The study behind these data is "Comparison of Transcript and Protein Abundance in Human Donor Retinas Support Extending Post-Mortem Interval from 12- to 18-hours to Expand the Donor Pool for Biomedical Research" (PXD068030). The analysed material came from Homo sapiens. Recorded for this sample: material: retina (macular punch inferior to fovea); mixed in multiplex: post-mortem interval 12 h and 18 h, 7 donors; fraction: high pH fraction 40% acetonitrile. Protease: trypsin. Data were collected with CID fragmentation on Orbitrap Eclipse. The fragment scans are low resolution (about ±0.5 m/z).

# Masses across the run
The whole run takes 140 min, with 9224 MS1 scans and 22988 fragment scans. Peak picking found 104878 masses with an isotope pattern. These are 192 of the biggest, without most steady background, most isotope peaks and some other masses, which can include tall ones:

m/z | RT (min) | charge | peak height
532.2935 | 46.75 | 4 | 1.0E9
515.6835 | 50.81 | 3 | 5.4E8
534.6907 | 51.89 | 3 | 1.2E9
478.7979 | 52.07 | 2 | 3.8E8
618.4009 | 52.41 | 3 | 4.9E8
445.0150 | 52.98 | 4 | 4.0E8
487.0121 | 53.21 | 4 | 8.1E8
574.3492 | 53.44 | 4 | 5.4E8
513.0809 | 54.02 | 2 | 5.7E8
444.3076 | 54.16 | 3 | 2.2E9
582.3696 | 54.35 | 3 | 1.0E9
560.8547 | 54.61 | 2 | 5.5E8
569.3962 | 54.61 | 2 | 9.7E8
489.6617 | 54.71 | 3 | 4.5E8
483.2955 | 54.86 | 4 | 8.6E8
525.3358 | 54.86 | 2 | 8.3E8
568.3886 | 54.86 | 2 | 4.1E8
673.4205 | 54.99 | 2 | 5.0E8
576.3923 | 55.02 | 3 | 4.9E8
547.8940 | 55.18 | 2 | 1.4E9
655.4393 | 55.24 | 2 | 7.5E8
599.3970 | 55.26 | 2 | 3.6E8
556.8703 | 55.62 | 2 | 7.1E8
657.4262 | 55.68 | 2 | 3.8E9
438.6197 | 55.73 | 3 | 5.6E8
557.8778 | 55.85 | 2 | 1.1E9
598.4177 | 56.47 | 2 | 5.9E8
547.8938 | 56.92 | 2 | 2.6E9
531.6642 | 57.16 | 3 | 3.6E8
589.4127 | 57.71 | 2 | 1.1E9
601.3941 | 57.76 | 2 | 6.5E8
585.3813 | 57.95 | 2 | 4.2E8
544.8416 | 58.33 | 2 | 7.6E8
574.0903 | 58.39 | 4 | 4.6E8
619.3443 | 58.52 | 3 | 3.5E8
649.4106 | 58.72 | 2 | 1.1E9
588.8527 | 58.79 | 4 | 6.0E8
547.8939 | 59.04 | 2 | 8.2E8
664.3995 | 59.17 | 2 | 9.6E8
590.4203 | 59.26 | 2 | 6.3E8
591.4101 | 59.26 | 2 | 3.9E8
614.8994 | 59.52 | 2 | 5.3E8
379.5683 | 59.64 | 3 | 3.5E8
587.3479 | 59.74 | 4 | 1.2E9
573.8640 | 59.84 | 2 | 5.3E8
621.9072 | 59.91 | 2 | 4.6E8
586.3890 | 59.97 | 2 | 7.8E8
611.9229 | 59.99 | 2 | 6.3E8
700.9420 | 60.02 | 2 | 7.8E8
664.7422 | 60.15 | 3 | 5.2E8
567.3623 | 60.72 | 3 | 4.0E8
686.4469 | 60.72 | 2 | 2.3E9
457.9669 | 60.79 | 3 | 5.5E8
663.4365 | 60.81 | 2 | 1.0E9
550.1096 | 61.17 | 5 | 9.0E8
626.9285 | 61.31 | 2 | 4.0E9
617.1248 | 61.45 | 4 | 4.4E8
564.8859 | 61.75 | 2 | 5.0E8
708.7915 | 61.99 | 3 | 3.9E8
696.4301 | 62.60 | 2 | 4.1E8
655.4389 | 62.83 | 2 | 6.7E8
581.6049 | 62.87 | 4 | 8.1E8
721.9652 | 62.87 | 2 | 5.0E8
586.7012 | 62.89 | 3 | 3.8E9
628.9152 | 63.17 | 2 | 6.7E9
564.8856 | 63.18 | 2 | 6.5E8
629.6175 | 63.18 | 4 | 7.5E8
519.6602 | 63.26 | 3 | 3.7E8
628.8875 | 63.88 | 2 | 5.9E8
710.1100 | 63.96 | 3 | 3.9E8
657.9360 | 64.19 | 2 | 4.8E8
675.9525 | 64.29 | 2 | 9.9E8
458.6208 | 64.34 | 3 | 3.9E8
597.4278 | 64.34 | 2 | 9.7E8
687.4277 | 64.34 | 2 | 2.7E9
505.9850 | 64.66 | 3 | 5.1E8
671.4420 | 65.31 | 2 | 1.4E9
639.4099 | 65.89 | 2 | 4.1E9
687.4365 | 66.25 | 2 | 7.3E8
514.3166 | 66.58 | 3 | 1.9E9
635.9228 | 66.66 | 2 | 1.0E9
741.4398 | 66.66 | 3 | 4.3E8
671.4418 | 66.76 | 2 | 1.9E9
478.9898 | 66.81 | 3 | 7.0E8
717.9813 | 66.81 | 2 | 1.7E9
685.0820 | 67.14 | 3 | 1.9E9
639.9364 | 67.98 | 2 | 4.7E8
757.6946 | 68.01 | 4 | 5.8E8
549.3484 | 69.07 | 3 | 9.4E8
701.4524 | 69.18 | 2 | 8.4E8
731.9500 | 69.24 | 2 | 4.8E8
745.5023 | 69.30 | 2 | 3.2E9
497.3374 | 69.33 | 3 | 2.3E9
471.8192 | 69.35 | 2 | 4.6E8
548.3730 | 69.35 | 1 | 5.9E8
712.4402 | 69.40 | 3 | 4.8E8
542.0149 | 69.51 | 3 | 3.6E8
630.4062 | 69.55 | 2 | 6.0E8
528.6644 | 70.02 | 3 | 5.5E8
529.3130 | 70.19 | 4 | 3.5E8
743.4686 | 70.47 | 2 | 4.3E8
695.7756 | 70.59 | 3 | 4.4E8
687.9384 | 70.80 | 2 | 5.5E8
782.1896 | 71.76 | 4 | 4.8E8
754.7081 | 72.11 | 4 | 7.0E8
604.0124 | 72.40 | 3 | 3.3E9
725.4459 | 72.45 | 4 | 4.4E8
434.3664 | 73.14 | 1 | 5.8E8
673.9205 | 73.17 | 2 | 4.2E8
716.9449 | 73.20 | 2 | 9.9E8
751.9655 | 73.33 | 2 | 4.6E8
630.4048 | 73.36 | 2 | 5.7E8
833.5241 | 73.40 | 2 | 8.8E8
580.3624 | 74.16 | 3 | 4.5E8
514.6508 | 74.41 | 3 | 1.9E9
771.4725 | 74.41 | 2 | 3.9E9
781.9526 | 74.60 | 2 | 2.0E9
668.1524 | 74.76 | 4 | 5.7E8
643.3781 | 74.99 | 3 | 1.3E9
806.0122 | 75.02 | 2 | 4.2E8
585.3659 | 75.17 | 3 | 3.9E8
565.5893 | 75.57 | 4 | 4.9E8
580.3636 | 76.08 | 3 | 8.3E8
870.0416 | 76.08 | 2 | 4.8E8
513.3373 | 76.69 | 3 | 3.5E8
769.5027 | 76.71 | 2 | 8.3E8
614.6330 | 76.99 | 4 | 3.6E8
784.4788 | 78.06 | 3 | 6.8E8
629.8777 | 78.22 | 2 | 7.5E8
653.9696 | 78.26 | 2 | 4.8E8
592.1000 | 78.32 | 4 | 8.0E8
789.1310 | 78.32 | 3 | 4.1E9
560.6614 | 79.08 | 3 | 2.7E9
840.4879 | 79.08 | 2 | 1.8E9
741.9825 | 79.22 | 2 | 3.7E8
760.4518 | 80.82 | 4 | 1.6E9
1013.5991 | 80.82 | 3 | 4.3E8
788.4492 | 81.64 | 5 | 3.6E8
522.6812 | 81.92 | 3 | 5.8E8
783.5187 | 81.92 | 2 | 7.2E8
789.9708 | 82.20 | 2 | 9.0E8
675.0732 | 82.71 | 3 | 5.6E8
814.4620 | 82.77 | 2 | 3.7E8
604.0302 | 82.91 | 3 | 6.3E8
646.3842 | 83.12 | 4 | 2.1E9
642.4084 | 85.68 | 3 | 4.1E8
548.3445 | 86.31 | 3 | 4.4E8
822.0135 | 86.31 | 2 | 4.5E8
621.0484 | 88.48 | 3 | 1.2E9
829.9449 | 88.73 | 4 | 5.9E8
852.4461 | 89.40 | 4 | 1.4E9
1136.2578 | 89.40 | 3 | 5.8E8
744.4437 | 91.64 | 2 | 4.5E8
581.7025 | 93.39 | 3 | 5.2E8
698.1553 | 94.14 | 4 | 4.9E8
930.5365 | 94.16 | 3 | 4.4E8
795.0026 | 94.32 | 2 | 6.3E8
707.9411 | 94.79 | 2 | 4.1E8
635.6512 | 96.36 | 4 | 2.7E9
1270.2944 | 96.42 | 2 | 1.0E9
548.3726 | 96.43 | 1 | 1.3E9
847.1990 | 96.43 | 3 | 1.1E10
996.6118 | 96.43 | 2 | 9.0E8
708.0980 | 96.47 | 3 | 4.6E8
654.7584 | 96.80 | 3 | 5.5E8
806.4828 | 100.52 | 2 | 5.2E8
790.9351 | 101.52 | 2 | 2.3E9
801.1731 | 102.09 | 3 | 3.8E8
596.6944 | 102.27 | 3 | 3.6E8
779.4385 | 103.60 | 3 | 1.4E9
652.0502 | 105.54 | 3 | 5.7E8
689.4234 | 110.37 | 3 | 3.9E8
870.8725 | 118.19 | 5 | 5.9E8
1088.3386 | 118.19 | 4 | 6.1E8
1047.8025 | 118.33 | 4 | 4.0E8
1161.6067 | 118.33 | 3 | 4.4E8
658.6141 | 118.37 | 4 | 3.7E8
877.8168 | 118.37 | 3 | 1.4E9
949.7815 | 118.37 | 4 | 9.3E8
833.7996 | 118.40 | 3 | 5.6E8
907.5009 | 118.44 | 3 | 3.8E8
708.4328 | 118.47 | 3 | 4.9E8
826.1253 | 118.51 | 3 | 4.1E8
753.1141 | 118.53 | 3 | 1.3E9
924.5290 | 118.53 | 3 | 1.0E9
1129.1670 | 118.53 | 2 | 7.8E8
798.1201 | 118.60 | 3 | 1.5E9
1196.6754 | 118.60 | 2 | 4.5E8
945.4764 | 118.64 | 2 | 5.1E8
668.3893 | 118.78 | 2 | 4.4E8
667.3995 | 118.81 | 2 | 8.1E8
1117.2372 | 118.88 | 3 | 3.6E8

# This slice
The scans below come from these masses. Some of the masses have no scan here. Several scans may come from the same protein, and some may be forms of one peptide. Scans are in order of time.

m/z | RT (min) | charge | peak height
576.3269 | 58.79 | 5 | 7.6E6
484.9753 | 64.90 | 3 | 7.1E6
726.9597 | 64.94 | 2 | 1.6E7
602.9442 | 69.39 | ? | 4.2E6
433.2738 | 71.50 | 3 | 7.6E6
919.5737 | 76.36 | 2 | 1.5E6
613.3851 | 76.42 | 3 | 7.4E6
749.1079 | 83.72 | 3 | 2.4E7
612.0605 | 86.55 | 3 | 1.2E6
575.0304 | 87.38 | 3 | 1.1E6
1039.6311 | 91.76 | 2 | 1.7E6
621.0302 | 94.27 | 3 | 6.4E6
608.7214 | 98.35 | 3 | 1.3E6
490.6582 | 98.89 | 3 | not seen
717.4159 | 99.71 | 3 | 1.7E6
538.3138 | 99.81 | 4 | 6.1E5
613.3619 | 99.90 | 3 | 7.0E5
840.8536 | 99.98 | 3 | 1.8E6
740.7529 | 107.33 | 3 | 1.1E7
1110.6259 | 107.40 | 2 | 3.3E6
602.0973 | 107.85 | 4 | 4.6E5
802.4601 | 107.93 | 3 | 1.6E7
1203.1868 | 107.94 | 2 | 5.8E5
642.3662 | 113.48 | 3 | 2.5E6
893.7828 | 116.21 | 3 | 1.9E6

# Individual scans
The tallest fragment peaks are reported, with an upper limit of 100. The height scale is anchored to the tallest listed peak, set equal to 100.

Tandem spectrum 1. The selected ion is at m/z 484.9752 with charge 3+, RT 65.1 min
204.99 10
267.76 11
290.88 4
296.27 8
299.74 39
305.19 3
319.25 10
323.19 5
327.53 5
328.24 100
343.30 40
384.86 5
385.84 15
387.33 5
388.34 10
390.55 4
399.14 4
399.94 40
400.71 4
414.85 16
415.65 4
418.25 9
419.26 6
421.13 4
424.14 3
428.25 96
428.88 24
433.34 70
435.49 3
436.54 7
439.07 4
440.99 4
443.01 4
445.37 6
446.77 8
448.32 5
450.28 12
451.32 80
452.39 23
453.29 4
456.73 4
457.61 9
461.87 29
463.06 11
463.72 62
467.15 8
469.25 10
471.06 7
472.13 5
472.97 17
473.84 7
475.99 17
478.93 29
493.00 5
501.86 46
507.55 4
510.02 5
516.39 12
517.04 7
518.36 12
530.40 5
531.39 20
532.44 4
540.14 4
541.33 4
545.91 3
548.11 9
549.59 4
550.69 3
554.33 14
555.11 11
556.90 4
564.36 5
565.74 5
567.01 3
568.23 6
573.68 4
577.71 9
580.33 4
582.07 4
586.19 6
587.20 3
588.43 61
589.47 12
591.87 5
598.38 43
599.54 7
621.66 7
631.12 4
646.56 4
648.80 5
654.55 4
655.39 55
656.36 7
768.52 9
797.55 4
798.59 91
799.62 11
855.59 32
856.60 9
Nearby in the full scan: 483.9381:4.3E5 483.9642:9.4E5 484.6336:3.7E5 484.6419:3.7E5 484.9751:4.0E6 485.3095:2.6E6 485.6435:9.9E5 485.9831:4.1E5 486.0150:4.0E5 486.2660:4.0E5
Candidates, best first:
1. (tmtpro)-LLGPLGM(ox)K(tmtpro) 99%
From: Glycogen debranching enzyme (AGL, P35573)
Peak assignments: y2++ (299.74); y3++ (328.24); b4++ (343.30); b5++ (399.94); b1 (418.25); b6++ (428.25); y5++ or y1-H2O (433.34); y1 (451.32); y1 iso1 (452.39); y6++ (461.87); b7++ (501.86); y7++ (518.36); b2 (531.39); b2 iso1 (532.44); b3 (588.43); b3 iso1 (589.47); y2 (598.38); y2 iso1 (599.54); y3 (655.39); y3 iso1 (656.36); y4 (768.52); b5 (798.59); b5 iso1 (799.62); b6 (855.59); b6 iso1 (856.60)

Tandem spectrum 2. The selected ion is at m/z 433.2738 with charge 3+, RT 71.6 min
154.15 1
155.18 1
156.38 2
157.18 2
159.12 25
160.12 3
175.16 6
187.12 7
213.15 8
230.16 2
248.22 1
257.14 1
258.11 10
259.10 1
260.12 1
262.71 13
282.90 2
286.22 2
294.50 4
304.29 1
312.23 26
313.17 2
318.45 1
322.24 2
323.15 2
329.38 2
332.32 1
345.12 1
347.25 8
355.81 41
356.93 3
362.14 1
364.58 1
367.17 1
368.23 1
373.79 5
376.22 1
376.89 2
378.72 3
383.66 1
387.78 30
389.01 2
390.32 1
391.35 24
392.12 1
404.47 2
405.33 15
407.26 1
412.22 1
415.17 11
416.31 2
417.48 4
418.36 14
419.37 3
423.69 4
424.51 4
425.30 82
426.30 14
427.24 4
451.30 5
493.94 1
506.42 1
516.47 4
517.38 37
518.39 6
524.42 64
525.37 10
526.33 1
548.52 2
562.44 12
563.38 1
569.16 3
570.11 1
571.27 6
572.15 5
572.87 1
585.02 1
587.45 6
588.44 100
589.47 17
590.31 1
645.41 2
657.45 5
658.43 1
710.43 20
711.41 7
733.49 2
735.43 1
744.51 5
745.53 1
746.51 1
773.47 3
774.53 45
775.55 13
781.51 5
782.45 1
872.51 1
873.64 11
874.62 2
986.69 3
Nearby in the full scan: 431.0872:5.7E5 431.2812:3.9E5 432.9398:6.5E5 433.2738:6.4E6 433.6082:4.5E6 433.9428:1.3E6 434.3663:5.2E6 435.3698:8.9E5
Candidates, best first:
1. (tmtpro)-LVAWVLHR 99%
From: Cyclic nucleotide-gated channel beta-1 (CNGB1, Q14028)
Peak assignments: imm(W) (159.12); y1 (175.16); y3++ (213.15); y4++ (262.71); y2 (312.23); y5++ (355.81); b4++ (387.78); y6++ (391.35); b1 (418.36); b1 iso1 (419.37); y3 (425.30); y3 iso1 (426.30); b2 (517.38); b2 iso1 (518.39); y4 (524.42); y4 iso1 (525.37); b7++ (562.44); b3 (588.44); b3 iso1 (589.47); y5 (710.43); y5 iso1 (711.41); b4 (774.53); b4 iso1 (775.55); y6 (781.51); y6 iso1 (782.45); b5 (873.64); b5 iso1 (874.62); b6 (986.69)

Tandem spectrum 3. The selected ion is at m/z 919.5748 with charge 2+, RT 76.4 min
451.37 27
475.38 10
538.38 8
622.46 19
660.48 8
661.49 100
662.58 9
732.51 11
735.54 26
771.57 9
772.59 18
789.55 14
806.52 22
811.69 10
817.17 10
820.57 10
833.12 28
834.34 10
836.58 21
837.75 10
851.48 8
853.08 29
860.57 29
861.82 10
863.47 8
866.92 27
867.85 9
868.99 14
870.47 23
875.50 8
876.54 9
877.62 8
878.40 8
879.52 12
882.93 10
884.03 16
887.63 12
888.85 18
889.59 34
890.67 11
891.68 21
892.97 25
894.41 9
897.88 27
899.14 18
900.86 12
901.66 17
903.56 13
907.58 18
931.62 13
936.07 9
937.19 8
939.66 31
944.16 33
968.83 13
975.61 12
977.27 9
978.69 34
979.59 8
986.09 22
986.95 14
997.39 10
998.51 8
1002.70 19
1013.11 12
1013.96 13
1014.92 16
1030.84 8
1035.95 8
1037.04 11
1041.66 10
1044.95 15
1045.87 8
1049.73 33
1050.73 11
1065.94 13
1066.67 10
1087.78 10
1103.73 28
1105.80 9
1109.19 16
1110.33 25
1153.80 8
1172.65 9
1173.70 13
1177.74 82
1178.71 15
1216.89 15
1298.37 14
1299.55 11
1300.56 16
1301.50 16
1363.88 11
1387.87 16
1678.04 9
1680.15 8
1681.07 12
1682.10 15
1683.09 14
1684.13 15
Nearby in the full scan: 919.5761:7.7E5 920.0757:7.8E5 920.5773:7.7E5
Candidates, best first:
1. (tmtpro)-GLFLTAAAQPLK(tmtpro) 99%
From: Triokinase/FMN cyclase (TKFC, Q3LXA3)
Peak assignments: y1 (451.37); b2 (475.38); b3 (622.46); y3 (661.49); y3 iso1 (662.58); b4 (735.54); y4-H2O (771.57); y4-NH3 (772.59); y4 (789.55); b5 (836.58); b5 iso1 (837.75); y5 (860.57); b6-H2O (889.59); b6-H2O iso1 (890.67); b6 (907.58); y6 (931.62); b7 (978.69); b7 iso1 (979.59); y7 (1002.70); b8 (1049.73); b8 iso1 (1050.73); y8 (1103.73); b9 (1177.74); b9 iso1 (1178.71); y9 (1216.89); y10 (1363.88); b11 (1387.87)

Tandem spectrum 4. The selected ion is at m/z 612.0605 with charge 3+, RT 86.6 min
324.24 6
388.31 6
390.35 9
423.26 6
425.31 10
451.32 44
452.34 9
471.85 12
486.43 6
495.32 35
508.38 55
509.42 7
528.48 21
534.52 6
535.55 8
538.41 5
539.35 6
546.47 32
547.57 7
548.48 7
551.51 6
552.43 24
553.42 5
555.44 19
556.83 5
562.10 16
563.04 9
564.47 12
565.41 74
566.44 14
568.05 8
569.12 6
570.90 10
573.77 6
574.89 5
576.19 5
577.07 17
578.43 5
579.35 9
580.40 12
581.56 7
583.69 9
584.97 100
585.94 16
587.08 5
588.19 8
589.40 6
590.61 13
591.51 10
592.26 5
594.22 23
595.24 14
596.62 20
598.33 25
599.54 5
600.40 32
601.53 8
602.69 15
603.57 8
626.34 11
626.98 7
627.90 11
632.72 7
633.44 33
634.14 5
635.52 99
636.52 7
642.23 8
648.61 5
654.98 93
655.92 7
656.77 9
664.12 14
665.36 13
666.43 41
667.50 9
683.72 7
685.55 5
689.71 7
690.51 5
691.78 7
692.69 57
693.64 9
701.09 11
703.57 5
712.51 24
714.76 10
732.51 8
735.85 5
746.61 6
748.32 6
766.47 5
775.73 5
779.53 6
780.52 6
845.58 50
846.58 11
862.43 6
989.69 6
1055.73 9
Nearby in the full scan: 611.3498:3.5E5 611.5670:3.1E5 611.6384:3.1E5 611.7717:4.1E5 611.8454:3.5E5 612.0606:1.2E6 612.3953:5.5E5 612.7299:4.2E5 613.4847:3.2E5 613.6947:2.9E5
Candidates, best first:
1. (tmtpro)-LSLNIPIITGGK(tmtpro) 99%
From: Ras-specific guanine nucleotide-releasing factor 1 (RASGRF1, Q13972)
Peak assignments: a1 or y5++ (390.35); y1 (451.32); y1 iso1 (452.34); b6++ (471.85); y7++ (495.32); y2 (508.38); y2 iso1 (509.42); b7++ (528.48); y3 (565.41); y3 iso1 (566.44); b8++ (584.97); b9++ (635.52); b10-H2O++ (654.98); b10++ (664.12); y4 (666.43); y4 iso1 (667.50); b11++ (692.69); b4 (732.51); y5 (779.53); b5 (845.58); b5 iso1 (846.58); y7 (989.69); b7 (1055.73)

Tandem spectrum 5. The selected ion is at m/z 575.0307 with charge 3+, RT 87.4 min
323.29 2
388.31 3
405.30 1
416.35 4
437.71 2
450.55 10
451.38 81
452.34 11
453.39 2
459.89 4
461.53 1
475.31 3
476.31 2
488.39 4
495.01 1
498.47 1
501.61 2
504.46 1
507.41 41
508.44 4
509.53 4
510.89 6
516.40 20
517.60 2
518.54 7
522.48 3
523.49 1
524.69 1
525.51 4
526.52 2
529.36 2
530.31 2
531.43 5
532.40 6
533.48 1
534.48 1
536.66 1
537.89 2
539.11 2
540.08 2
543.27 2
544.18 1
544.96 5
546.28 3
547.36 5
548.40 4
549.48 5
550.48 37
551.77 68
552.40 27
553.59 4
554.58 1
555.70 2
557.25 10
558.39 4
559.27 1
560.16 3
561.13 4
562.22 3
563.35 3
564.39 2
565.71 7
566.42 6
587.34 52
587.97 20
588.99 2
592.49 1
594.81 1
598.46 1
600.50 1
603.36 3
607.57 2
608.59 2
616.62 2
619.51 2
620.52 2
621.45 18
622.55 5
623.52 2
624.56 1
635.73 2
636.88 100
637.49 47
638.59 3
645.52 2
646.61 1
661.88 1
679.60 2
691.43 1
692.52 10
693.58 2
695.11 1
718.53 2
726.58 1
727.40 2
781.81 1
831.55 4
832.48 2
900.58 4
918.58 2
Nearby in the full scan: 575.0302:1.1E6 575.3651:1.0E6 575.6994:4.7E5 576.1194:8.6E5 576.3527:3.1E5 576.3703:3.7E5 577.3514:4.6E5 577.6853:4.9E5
Candidates, best first:
1. (tmtpro)-NLWISLAAVK(tmtpro) 99%
From: UTP--glucose-1-phosphate uridylyltransferase (UGP2, Q16851)
Peak assignments: y1 (451.38); y1 iso1 (452.34); b6-H2O++ (507.41); b6++ (516.40); y2 (550.48); b7++ (551.77); b8++ (587.34); y3 (621.45); y3 iso1 (622.55); b9++ (636.88); y4 (692.52); y4 iso1 (693.58); b3 (718.53); b4 (831.55); b4 iso1 (832.48); b5-H2O (900.58)

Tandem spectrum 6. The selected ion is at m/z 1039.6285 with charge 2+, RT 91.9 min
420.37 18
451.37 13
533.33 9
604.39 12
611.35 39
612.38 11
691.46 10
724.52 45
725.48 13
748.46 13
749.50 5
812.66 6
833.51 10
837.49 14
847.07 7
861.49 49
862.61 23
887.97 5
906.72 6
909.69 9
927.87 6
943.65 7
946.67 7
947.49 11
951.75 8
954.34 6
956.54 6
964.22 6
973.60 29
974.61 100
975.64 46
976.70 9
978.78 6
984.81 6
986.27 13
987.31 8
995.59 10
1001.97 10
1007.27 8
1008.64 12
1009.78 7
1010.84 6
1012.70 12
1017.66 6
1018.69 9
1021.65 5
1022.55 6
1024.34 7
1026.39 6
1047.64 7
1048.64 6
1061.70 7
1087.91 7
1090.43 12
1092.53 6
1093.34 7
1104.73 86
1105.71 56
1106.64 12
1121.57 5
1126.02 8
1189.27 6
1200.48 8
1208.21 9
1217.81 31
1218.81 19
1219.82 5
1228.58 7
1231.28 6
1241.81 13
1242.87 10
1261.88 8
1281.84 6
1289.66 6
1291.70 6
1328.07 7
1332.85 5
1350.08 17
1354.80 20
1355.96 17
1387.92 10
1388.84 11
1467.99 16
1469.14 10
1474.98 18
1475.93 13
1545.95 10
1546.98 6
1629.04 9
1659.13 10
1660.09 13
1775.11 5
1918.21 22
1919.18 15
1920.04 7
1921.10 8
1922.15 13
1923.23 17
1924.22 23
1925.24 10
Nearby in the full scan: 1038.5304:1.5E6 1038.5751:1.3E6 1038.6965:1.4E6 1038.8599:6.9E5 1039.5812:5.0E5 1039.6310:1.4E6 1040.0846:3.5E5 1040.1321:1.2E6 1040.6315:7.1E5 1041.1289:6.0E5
Candidates, best first:
1. (tmtpro)-DIASGLIGPLIIC(cam)K(tmtpro) 99%
From: Ceruloplasmin (CP, P00450)
Peak assignments: b1 (420.37); y1 (451.37); b2 (533.33); b3 (604.39); y2 (611.35); y2 iso1 (612.38); b4 (691.46); y3 (724.52); y3 iso1 (725.48); b5 (748.46); b5 iso1 (749.50); a6 (833.51); y4 (837.49); b6 (861.49); b6 iso1 (862.61); a7 (946.67); b7-H2O (956.54); b7 (974.61); b7 iso1 (975.64); y6 (1047.64); y7 (1104.73); y7 iso1 (1105.71); y8 (1217.81); y8 iso1 (1218.81); b10 (1241.81); b10 iso1 (1242.87); b11 (1354.80); b11 iso1 (1355.96); y10 (1387.92); y10 iso1 (1388.84); b12 (1467.99); b12 iso1 (1469.14); y11 (1474.98); y11 iso1 (1475.93); y12 (1545.95); y12 iso1 (1546.98); y13 (1659.13)

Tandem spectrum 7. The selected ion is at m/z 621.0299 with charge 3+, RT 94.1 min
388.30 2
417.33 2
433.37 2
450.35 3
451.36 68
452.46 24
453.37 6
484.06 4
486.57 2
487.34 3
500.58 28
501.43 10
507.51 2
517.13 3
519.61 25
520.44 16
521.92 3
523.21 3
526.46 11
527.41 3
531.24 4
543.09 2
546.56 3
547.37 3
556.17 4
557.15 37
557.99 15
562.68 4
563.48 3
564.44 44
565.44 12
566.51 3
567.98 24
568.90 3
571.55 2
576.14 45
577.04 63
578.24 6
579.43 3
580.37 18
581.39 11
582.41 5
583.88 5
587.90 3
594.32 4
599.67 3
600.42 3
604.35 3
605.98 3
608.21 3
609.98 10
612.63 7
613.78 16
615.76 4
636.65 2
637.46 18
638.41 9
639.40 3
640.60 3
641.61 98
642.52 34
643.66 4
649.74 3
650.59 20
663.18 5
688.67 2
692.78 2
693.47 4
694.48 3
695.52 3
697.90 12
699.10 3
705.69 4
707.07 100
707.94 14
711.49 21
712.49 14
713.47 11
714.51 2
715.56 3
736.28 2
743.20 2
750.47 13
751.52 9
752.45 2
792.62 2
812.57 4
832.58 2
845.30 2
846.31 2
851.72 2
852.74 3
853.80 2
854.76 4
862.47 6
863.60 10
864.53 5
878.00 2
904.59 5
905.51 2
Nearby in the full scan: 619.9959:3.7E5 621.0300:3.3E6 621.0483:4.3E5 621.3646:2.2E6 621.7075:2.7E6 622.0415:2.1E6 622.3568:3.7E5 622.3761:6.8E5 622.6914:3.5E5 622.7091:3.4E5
Candidates, best first:
1. (tmtpro)-GYSILQAIMEK(tmtpro) 90%
From: Glutamate receptor 4 (GRIA4, P48058)
Peak assignments: y1 (451.36); y1 iso1 (452.46); b7++ (519.61); b8++ (576.14); y2 (580.37); b9++ (641.61); y3 (711.49); y10++ (750.47)

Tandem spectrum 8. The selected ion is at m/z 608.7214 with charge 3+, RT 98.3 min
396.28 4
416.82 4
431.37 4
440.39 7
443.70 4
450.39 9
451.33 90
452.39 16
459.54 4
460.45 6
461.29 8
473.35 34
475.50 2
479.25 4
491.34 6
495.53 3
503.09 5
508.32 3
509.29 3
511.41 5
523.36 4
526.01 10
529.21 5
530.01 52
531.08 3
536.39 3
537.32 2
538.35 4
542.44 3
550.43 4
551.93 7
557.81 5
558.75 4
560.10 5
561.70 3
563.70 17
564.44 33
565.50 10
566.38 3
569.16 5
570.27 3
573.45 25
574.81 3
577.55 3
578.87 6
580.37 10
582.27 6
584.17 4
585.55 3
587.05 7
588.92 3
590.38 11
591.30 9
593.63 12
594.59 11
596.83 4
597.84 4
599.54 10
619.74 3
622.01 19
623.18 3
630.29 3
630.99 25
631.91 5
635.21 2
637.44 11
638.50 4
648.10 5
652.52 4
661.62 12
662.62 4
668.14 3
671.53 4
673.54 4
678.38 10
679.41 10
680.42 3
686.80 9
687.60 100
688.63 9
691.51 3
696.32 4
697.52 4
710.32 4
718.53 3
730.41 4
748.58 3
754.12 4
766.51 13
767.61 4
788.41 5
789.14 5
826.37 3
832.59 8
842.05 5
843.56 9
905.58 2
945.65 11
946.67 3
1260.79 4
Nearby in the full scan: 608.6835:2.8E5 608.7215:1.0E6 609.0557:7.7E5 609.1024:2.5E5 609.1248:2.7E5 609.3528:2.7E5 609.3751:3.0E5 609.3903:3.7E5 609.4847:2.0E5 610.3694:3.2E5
Candidates, best first:
1. (tmtpro)-IFPGLILSDIK(tmtpro) 98%
From: Adenylate cyclase type 1 (ADCY1, Q08828)
Peak assignments: y1 (451.33); y1 iso1 (452.39); b6++ (473.35); b7++ (530.01); y2 (564.44); b10-H2O++ (678.38); b10++ (687.60); y4 (766.51); y4 iso1 (767.61); b5 (832.59); b6 (945.65); b6 iso1 (946.67); b9 (1260.79)

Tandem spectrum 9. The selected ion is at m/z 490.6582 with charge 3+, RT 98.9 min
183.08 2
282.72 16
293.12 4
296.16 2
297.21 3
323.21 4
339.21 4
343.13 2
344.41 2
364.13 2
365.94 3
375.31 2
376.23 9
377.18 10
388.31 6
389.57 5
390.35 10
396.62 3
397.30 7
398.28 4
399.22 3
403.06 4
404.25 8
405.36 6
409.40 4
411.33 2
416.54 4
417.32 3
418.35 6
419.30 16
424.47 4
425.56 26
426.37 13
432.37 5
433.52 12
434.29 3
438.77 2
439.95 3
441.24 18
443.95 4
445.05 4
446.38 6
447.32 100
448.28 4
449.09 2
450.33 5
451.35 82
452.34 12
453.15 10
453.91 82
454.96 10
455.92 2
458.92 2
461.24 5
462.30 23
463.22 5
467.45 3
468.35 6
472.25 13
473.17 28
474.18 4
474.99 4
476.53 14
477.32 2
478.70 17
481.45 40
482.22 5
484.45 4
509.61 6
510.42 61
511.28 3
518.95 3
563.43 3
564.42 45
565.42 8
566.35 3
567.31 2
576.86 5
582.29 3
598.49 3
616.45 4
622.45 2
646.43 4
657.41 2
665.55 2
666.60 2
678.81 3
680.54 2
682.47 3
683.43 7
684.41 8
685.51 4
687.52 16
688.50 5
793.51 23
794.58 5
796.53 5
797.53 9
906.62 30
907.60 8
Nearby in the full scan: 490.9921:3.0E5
Candidates, best first:
1. (tmtpro)-LLDFILK(tmtpro) 60%
2. (tmtpro)-EIVFLIK(tmtpro) 5%
More than one peptide fits the precursor and some of the fragments.
Peak assignments (first sequence): y2++ (282.72); a1 (390.35); b1 (418.35); y1 (451.35); y1 iso1 (452.34); b5++ (453.91); b6++ (510.42); y2 (564.42); y2 iso1 (565.42); b3 (646.43); b4 (793.51); b4 iso1 (794.58); b5 (906.62); b5 iso1 (907.60)

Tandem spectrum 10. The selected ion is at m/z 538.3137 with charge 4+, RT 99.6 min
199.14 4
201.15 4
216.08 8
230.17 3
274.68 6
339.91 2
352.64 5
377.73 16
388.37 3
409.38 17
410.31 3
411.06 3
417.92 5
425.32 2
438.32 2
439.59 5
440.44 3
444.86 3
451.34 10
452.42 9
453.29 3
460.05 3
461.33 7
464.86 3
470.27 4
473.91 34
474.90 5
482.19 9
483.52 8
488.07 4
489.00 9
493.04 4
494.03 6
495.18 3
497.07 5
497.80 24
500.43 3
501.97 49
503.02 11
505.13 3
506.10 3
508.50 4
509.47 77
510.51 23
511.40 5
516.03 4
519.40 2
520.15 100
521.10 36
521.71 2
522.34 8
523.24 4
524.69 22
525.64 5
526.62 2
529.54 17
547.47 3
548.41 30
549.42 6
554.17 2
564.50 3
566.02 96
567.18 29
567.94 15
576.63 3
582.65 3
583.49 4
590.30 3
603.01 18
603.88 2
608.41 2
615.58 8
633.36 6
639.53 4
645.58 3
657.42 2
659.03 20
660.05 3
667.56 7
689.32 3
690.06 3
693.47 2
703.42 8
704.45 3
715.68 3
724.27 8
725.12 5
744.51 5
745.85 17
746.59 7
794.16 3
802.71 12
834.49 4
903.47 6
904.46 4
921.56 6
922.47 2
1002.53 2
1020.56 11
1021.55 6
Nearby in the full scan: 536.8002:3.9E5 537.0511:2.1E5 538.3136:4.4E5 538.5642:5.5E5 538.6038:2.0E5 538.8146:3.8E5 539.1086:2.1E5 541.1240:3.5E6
Candidates, best first:
1. YAGLQGLMSVLAEIRPK(tmtpro) 99%
From: Glycogen debranching enzyme (AGL, P35573)
Peak assignments: y1 (451.34); y5++ (473.91); b10-H2O++ (501.97); y6++ (509.47); y2 (548.41); y2 iso1 (549.42); y7++ (566.02); b6 (590.30); b12++ (603.01); y9++ (659.03); b7 (703.42); b8 (834.49); b10 (1020.56); b10 iso1 (1021.55)

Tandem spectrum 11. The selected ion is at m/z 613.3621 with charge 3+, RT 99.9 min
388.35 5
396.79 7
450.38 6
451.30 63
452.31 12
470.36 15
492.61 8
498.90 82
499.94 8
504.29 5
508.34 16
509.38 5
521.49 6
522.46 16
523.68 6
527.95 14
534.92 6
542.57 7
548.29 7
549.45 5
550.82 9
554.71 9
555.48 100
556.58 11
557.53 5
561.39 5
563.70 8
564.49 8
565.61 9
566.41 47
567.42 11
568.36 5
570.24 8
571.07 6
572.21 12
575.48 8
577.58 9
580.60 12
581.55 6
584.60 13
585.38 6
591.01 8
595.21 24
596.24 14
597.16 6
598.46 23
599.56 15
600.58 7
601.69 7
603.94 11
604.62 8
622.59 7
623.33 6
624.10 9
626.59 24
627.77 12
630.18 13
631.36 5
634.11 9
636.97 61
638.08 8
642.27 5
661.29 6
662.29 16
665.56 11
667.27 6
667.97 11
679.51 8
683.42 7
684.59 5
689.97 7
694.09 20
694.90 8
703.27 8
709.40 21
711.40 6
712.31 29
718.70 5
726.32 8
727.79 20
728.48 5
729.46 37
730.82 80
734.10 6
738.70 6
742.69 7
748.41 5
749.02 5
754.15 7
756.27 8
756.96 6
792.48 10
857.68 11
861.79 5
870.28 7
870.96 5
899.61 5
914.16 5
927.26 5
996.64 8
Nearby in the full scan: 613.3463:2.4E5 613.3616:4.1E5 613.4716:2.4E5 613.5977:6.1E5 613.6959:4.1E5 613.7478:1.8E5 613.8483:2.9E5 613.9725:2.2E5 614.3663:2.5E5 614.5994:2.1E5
Candidates, best first:
1. (tmtpro)-GVFAIFGLYDK(tmtpro) 99%
From: Glutamate receptor 4 (GRIA4, P48058)
Peak assignments: y1 (451.30); y1 iso1 (452.31); b6++ (470.36); b7++ (498.90); b8++ (555.48); y2 (566.41); y2 iso1 (567.42); y7++ (580.60); b9++ (636.97); b4 (679.51); y3 (729.46); b5 (792.48); y5 (899.61); b7 (996.64)

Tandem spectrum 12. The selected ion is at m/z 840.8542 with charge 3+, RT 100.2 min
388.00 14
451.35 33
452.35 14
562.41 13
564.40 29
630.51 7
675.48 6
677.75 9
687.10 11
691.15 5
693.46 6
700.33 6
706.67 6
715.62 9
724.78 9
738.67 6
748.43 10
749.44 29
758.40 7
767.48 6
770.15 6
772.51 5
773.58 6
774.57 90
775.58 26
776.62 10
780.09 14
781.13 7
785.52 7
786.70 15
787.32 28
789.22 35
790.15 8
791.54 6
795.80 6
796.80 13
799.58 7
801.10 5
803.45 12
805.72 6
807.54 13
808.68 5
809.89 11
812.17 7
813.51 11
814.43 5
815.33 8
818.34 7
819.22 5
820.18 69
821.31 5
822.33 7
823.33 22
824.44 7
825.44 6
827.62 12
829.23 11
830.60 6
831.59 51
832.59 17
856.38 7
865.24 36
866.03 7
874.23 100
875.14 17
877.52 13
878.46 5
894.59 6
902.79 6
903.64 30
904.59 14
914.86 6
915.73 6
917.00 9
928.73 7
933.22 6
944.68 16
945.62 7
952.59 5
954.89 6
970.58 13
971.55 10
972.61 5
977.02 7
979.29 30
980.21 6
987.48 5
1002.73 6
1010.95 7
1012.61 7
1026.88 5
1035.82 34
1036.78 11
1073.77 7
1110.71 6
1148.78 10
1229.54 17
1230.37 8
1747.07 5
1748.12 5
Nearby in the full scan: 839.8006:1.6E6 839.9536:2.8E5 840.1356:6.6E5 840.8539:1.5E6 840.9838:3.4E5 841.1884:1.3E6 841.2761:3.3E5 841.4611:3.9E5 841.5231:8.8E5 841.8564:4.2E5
Candidates, best first:
1. TTIEK(tmtpro)PVWLGFLGPIIK(tmtpro) 99%
From: Ceruloplasmin (CP, P00450)
Peak assignments: y4++ (388.00); y1 (451.35); y1 iso1 (452.35); y2 (564.40); b8++ (630.51); b9++ (687.10); b10++ (715.62); y10++ (724.78); y4 (774.57); y4 iso1 (775.58); b11-H2O++ (780.09); b11++ (789.22); y16+++ (807.54); y5-H2O or y12-H2O++ (813.51); y5 (831.59); y5 iso1 (832.59); b13-H2O++ (865.24); b13++ (874.23); b5 (877.52); b5 iso1 (878.46); y6 (944.68); y6 iso1 (945.62); b15++ (979.29); b16++ (1035.82); y8 (1148.78); b13 (1747.07); b13 iso1 (1748.12)

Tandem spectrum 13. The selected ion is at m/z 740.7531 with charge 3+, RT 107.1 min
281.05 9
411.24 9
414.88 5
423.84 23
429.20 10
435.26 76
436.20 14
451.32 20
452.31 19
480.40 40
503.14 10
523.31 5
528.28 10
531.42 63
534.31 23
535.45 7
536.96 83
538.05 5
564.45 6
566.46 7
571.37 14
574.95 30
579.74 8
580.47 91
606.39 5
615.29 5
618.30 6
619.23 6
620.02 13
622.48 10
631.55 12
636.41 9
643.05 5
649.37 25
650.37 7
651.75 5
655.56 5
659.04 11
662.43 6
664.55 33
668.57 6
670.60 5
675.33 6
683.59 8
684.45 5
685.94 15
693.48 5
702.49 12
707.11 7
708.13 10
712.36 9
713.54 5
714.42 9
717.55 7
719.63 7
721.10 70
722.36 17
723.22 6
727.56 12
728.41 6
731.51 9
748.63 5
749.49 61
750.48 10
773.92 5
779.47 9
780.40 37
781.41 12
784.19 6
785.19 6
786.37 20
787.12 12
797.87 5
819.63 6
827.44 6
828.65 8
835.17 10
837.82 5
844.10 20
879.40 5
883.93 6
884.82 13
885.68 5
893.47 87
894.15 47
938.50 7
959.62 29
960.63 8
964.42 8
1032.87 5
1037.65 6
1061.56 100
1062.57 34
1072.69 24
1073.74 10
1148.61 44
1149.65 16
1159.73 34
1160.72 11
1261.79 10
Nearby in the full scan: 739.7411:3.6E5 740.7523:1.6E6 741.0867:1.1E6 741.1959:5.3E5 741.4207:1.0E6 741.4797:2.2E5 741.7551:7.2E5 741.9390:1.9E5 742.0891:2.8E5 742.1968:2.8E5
Candidates, best first:
1. (tmtpro)-FPSLPILSPALMDVPYR 99%
From: Glycogen debranching enzyme (AGL, P35573)
Peak assignments: y3 (435.26); y3 iso1 (436.20); y9++ (531.42); y4 (534.31); y4 iso1 (535.45); b8-H2O++ (571.37); y10++ (574.95); b8++ (580.47); b9-H2O++ (620.02); y11-H2O++ (622.48); y11++ (631.55); b3 (636.41); y5 (649.37); y5 iso1 (650.37); b10++ (664.55); b11++ (721.10); y13-H2O++ (727.56); b4-H2O (731.51); b4 (749.49); b4 iso1 (750.48); y6 (780.40); y6 iso1 (781.41); b12++ (786.37); b13-H2O++ (835.17); b13++ (844.10); b14-H2O++ or y16++ (884.82); y7 (893.47); b6 (959.62); b6 iso1 (960.63); y8 (964.42); y9 (1061.56); y9 iso1 (1062.57); b7 (1072.69); b7 iso1 (1073.74); y10 (1148.61); y10 iso1 (1149.65); b8 (1159.73); b8 iso1 (1160.72); y11 (1261.79)

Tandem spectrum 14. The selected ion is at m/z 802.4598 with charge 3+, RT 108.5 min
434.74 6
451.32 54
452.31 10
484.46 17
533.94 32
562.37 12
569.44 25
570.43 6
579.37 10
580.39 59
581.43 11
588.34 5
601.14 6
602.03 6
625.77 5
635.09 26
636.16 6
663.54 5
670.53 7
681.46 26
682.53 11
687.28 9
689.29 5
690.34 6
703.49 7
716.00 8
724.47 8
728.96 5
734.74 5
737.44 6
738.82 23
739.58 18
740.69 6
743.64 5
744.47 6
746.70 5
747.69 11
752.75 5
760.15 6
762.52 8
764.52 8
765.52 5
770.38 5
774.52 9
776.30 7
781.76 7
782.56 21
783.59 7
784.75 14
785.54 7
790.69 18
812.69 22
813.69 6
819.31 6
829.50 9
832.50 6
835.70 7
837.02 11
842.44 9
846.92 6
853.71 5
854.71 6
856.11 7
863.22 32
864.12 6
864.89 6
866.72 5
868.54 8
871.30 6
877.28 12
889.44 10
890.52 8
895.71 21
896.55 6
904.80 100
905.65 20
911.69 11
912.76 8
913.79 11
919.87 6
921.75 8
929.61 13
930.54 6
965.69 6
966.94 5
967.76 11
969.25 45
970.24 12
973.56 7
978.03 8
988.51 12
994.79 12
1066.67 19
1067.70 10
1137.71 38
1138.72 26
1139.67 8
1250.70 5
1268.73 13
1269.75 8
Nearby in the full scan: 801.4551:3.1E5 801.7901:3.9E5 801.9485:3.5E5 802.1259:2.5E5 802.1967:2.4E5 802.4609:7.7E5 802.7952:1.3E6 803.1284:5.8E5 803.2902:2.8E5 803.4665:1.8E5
Candidates, best first:
1. (tmtpro)-FTIAMVVAPELFTTEK(tmtpro) 99%
From: Glycogen debranching enzyme (AGL, P35573)
Peak assignments: y1 (451.32); b7++ (533.94); y2-H2O (562.37); b8++ (569.44); y2 (580.39); y2 iso1 (581.43); y8++ (635.09); y9++ (670.53); y3 (681.46); b4 (737.44); y4-H2O (764.52); y4 (782.56); y4 iso1 (783.59); b12++ (812.69); b13++ (863.22); b5 (868.54); b14-H2O++ (904.80); b14++ (913.79); y5 (929.61); y5 iso1 (930.54); b15-H2O++ (969.25); b15++ or y15++ (978.03); b7 (1066.67); b7 iso1 (1067.70); b8 (1137.71); b8 iso1 (1138.72); y8 (1268.73); y8 iso1 (1269.75)

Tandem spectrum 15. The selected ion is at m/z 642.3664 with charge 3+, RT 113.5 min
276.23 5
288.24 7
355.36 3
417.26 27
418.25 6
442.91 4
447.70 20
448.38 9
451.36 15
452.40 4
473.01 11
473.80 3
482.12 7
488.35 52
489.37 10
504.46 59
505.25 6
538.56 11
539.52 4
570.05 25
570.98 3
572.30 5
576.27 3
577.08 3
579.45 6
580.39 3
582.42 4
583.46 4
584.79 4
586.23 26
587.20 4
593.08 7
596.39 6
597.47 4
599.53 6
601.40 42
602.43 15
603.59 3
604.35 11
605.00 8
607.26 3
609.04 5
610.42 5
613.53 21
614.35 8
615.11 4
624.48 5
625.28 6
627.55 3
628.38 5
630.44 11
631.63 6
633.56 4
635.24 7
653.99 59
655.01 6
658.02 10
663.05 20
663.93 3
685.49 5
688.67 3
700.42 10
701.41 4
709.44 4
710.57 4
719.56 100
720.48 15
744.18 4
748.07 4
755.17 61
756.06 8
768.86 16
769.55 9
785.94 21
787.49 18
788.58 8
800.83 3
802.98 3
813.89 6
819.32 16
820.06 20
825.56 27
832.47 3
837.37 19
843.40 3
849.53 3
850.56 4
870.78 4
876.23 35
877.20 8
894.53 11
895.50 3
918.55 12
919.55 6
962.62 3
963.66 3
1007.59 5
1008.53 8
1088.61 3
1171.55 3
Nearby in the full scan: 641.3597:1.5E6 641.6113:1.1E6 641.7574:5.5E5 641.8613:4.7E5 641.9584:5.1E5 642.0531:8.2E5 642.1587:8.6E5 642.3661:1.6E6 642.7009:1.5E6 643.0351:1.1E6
Candidates, best first:
1. (tmtpro)-YAGLQGLMSVLAEIR 99%
From: Glycogen debranching enzyme (AGL, P35573)
Peak assignments: y2 (288.24); y3 (417.26); y3 iso1 (418.25); y4 (488.35); y4 iso1 (489.37); b7++ (504.46); b8++ (570.05); b3 (596.39); y5 (601.40); y5 iso1 (602.43); b9-H2O++ (604.35); b9++ (613.53); b10-H2O++ (653.99); b10++ (663.05); y6 (700.42); y6 iso1 (701.41); b4 (709.44); b11++ (719.56); b12++ (755.17); y7 (787.49); y7 iso1 (788.58); b5 (837.37); b14++ (876.23); b6 (894.53); b6 iso1 (895.50); y8 (918.55); y8 iso1 (919.55); b7 (1007.59); y10 (1088.61)

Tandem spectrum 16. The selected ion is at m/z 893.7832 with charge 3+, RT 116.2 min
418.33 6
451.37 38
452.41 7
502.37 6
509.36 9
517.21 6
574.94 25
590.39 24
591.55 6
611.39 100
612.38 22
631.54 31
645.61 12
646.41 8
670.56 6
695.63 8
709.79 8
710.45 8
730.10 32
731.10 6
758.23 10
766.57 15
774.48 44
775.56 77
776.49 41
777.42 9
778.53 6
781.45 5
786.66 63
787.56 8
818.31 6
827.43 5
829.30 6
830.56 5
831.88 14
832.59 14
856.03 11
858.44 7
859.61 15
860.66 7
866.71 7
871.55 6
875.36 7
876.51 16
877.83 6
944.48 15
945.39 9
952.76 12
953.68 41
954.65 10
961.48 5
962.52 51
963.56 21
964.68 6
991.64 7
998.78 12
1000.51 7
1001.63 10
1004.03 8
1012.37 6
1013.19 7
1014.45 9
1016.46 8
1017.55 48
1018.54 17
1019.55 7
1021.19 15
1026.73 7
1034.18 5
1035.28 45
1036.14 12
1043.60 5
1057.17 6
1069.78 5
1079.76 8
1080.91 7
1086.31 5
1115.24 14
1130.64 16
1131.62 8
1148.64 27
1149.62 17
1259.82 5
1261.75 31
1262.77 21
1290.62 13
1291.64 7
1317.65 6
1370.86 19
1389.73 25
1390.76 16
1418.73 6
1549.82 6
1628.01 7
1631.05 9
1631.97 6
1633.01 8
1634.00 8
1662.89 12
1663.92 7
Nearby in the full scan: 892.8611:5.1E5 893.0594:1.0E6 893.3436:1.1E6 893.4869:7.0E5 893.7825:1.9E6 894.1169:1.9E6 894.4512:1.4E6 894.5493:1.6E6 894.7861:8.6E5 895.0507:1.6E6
Candidates, best first:
1. (tmtpro)-DAVWWWLQC(cam)IQDYC(cam)K(tmtpro) 99%
From: Glycogen debranching enzyme (AGL, P35573)
Peak assignments: y1 (451.37); y1 iso1 (452.41); y5++ (509.36); b6++ (574.94); b3 (590.39); b3 iso1 (591.55); y2 (611.39); y2 iso1 (612.38); b7++ (631.54); b8++ (695.63); y8++ (709.79); y9++ or b9-H2O++ (766.57); y3 (774.48); b9++ (775.56); b10++ (831.88); y10++ (859.61); y4-H2O (871.55); b12-H2O++ or b5-H2O (944.48); y11++ (952.76); b12++ (953.68); b5 (962.52); b5 iso1 (963.56); y5-NH3 (1000.51); y5 (1017.55); y5 iso1 (1018.54); b13++ (1035.28); b14++ (1115.24); b6 (1148.64); b6 iso1 (1149.62); b7 (1261.75); b7 iso1 (1262.77); y7 (1290.62); y7 iso1 (1291.64); b8 (1389.73); b8 iso1 (1390.76); y8 (1418.73); b9 (1549.82); b10 (1662.89); b10 iso1 (1663.92)

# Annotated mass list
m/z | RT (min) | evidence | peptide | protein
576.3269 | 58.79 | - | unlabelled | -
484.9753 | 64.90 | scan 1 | (tmtpro)-LLGPLGM(ox)K(tmtpro) | AGL
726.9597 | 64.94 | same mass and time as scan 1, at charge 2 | (tmtpro)-LLGPLGM(ox)K(tmtpro) | AGL
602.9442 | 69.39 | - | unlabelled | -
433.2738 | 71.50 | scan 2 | (tmtpro)-LVAWVLHR | CNGB1
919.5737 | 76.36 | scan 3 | (tmtpro)-GLFLTAAAQPLK(tmtpro) | TKFC
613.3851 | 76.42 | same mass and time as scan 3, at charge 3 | (tmtpro)-GLFLTAAAQPLK(tmtpro) | TKFC
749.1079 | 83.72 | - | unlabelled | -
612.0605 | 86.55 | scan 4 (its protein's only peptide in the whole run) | (tmtpro)-LSLNIPIITGGK(tmtpro) | RASGRF1 (rests on one peptide)
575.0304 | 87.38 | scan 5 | (tmtpro)-NLWISLAAVK(tmtpro) | UGP2
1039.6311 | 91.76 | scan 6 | (tmtpro)-DIASGLIGPLIIC(cam)K(tmtpro) | CP
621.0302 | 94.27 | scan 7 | (tmtpro)-GYSILQAIMEK(tmtpro) | GRIA4
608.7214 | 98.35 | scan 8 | (tmtpro)-IFPGLILSDIK(tmtpro) | ADCY1
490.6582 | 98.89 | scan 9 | (tmtpro)-LLDFILK(tmtpro) (uncertain) | -
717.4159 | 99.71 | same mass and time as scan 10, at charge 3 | YAGLQGLMSVLAEIRPK(tmtpro) | AGL
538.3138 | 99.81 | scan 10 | YAGLQGLMSVLAEIRPK(tmtpro) | AGL
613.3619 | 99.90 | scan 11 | (tmtpro)-GVFAIFGLYDK(tmtpro) | GRIA4
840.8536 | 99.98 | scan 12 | TTIEK(tmtpro)PVWLGFLGPIIK(tmtpro) | CP
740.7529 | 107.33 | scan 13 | (tmtpro)-FPSLPILSPALMDVPYR | AGL
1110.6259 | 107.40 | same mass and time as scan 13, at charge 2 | (tmtpro)-FPSLPILSPALMDVPYR | AGL
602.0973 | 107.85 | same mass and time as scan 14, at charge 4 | (tmtpro)-FTIAMVVAPELFTTEK(tmtpro) | AGL
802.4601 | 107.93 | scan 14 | (tmtpro)-FTIAMVVAPELFTTEK(tmtpro) | AGL
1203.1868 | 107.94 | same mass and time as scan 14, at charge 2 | (tmtpro)-FTIAMVVAPELFTTEK(tmtpro) | AGL
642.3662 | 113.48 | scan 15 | (tmtpro)-YAGLQGLMSVLAEIR | AGL
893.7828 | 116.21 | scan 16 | (tmtpro)-DAVWWWLQC(cam)IQDYC(cam)K(tmtpro) | AGL

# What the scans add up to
- Scans 1, 10, 13, 14, 15 and 16: 6 peptides of Glycogen debranching enzyme (AGL, P35573). These scans cover residues 933-949, 1053-1069, 1152-1166, 1381-1396 and 1408-1415 of its 1532 residues.
- Scans 6 and 12: 2 peptides of Ceruloplasmin (CP, P00450). These scans cover residues 82-98 and 188-201 of its 1065 residues.
- Scans 7 and 11: 2 peptides of Glutamate receptor 4 (GRIA4, P48058). These scans cover residues 90-100 and 163-173 of its 902 residues.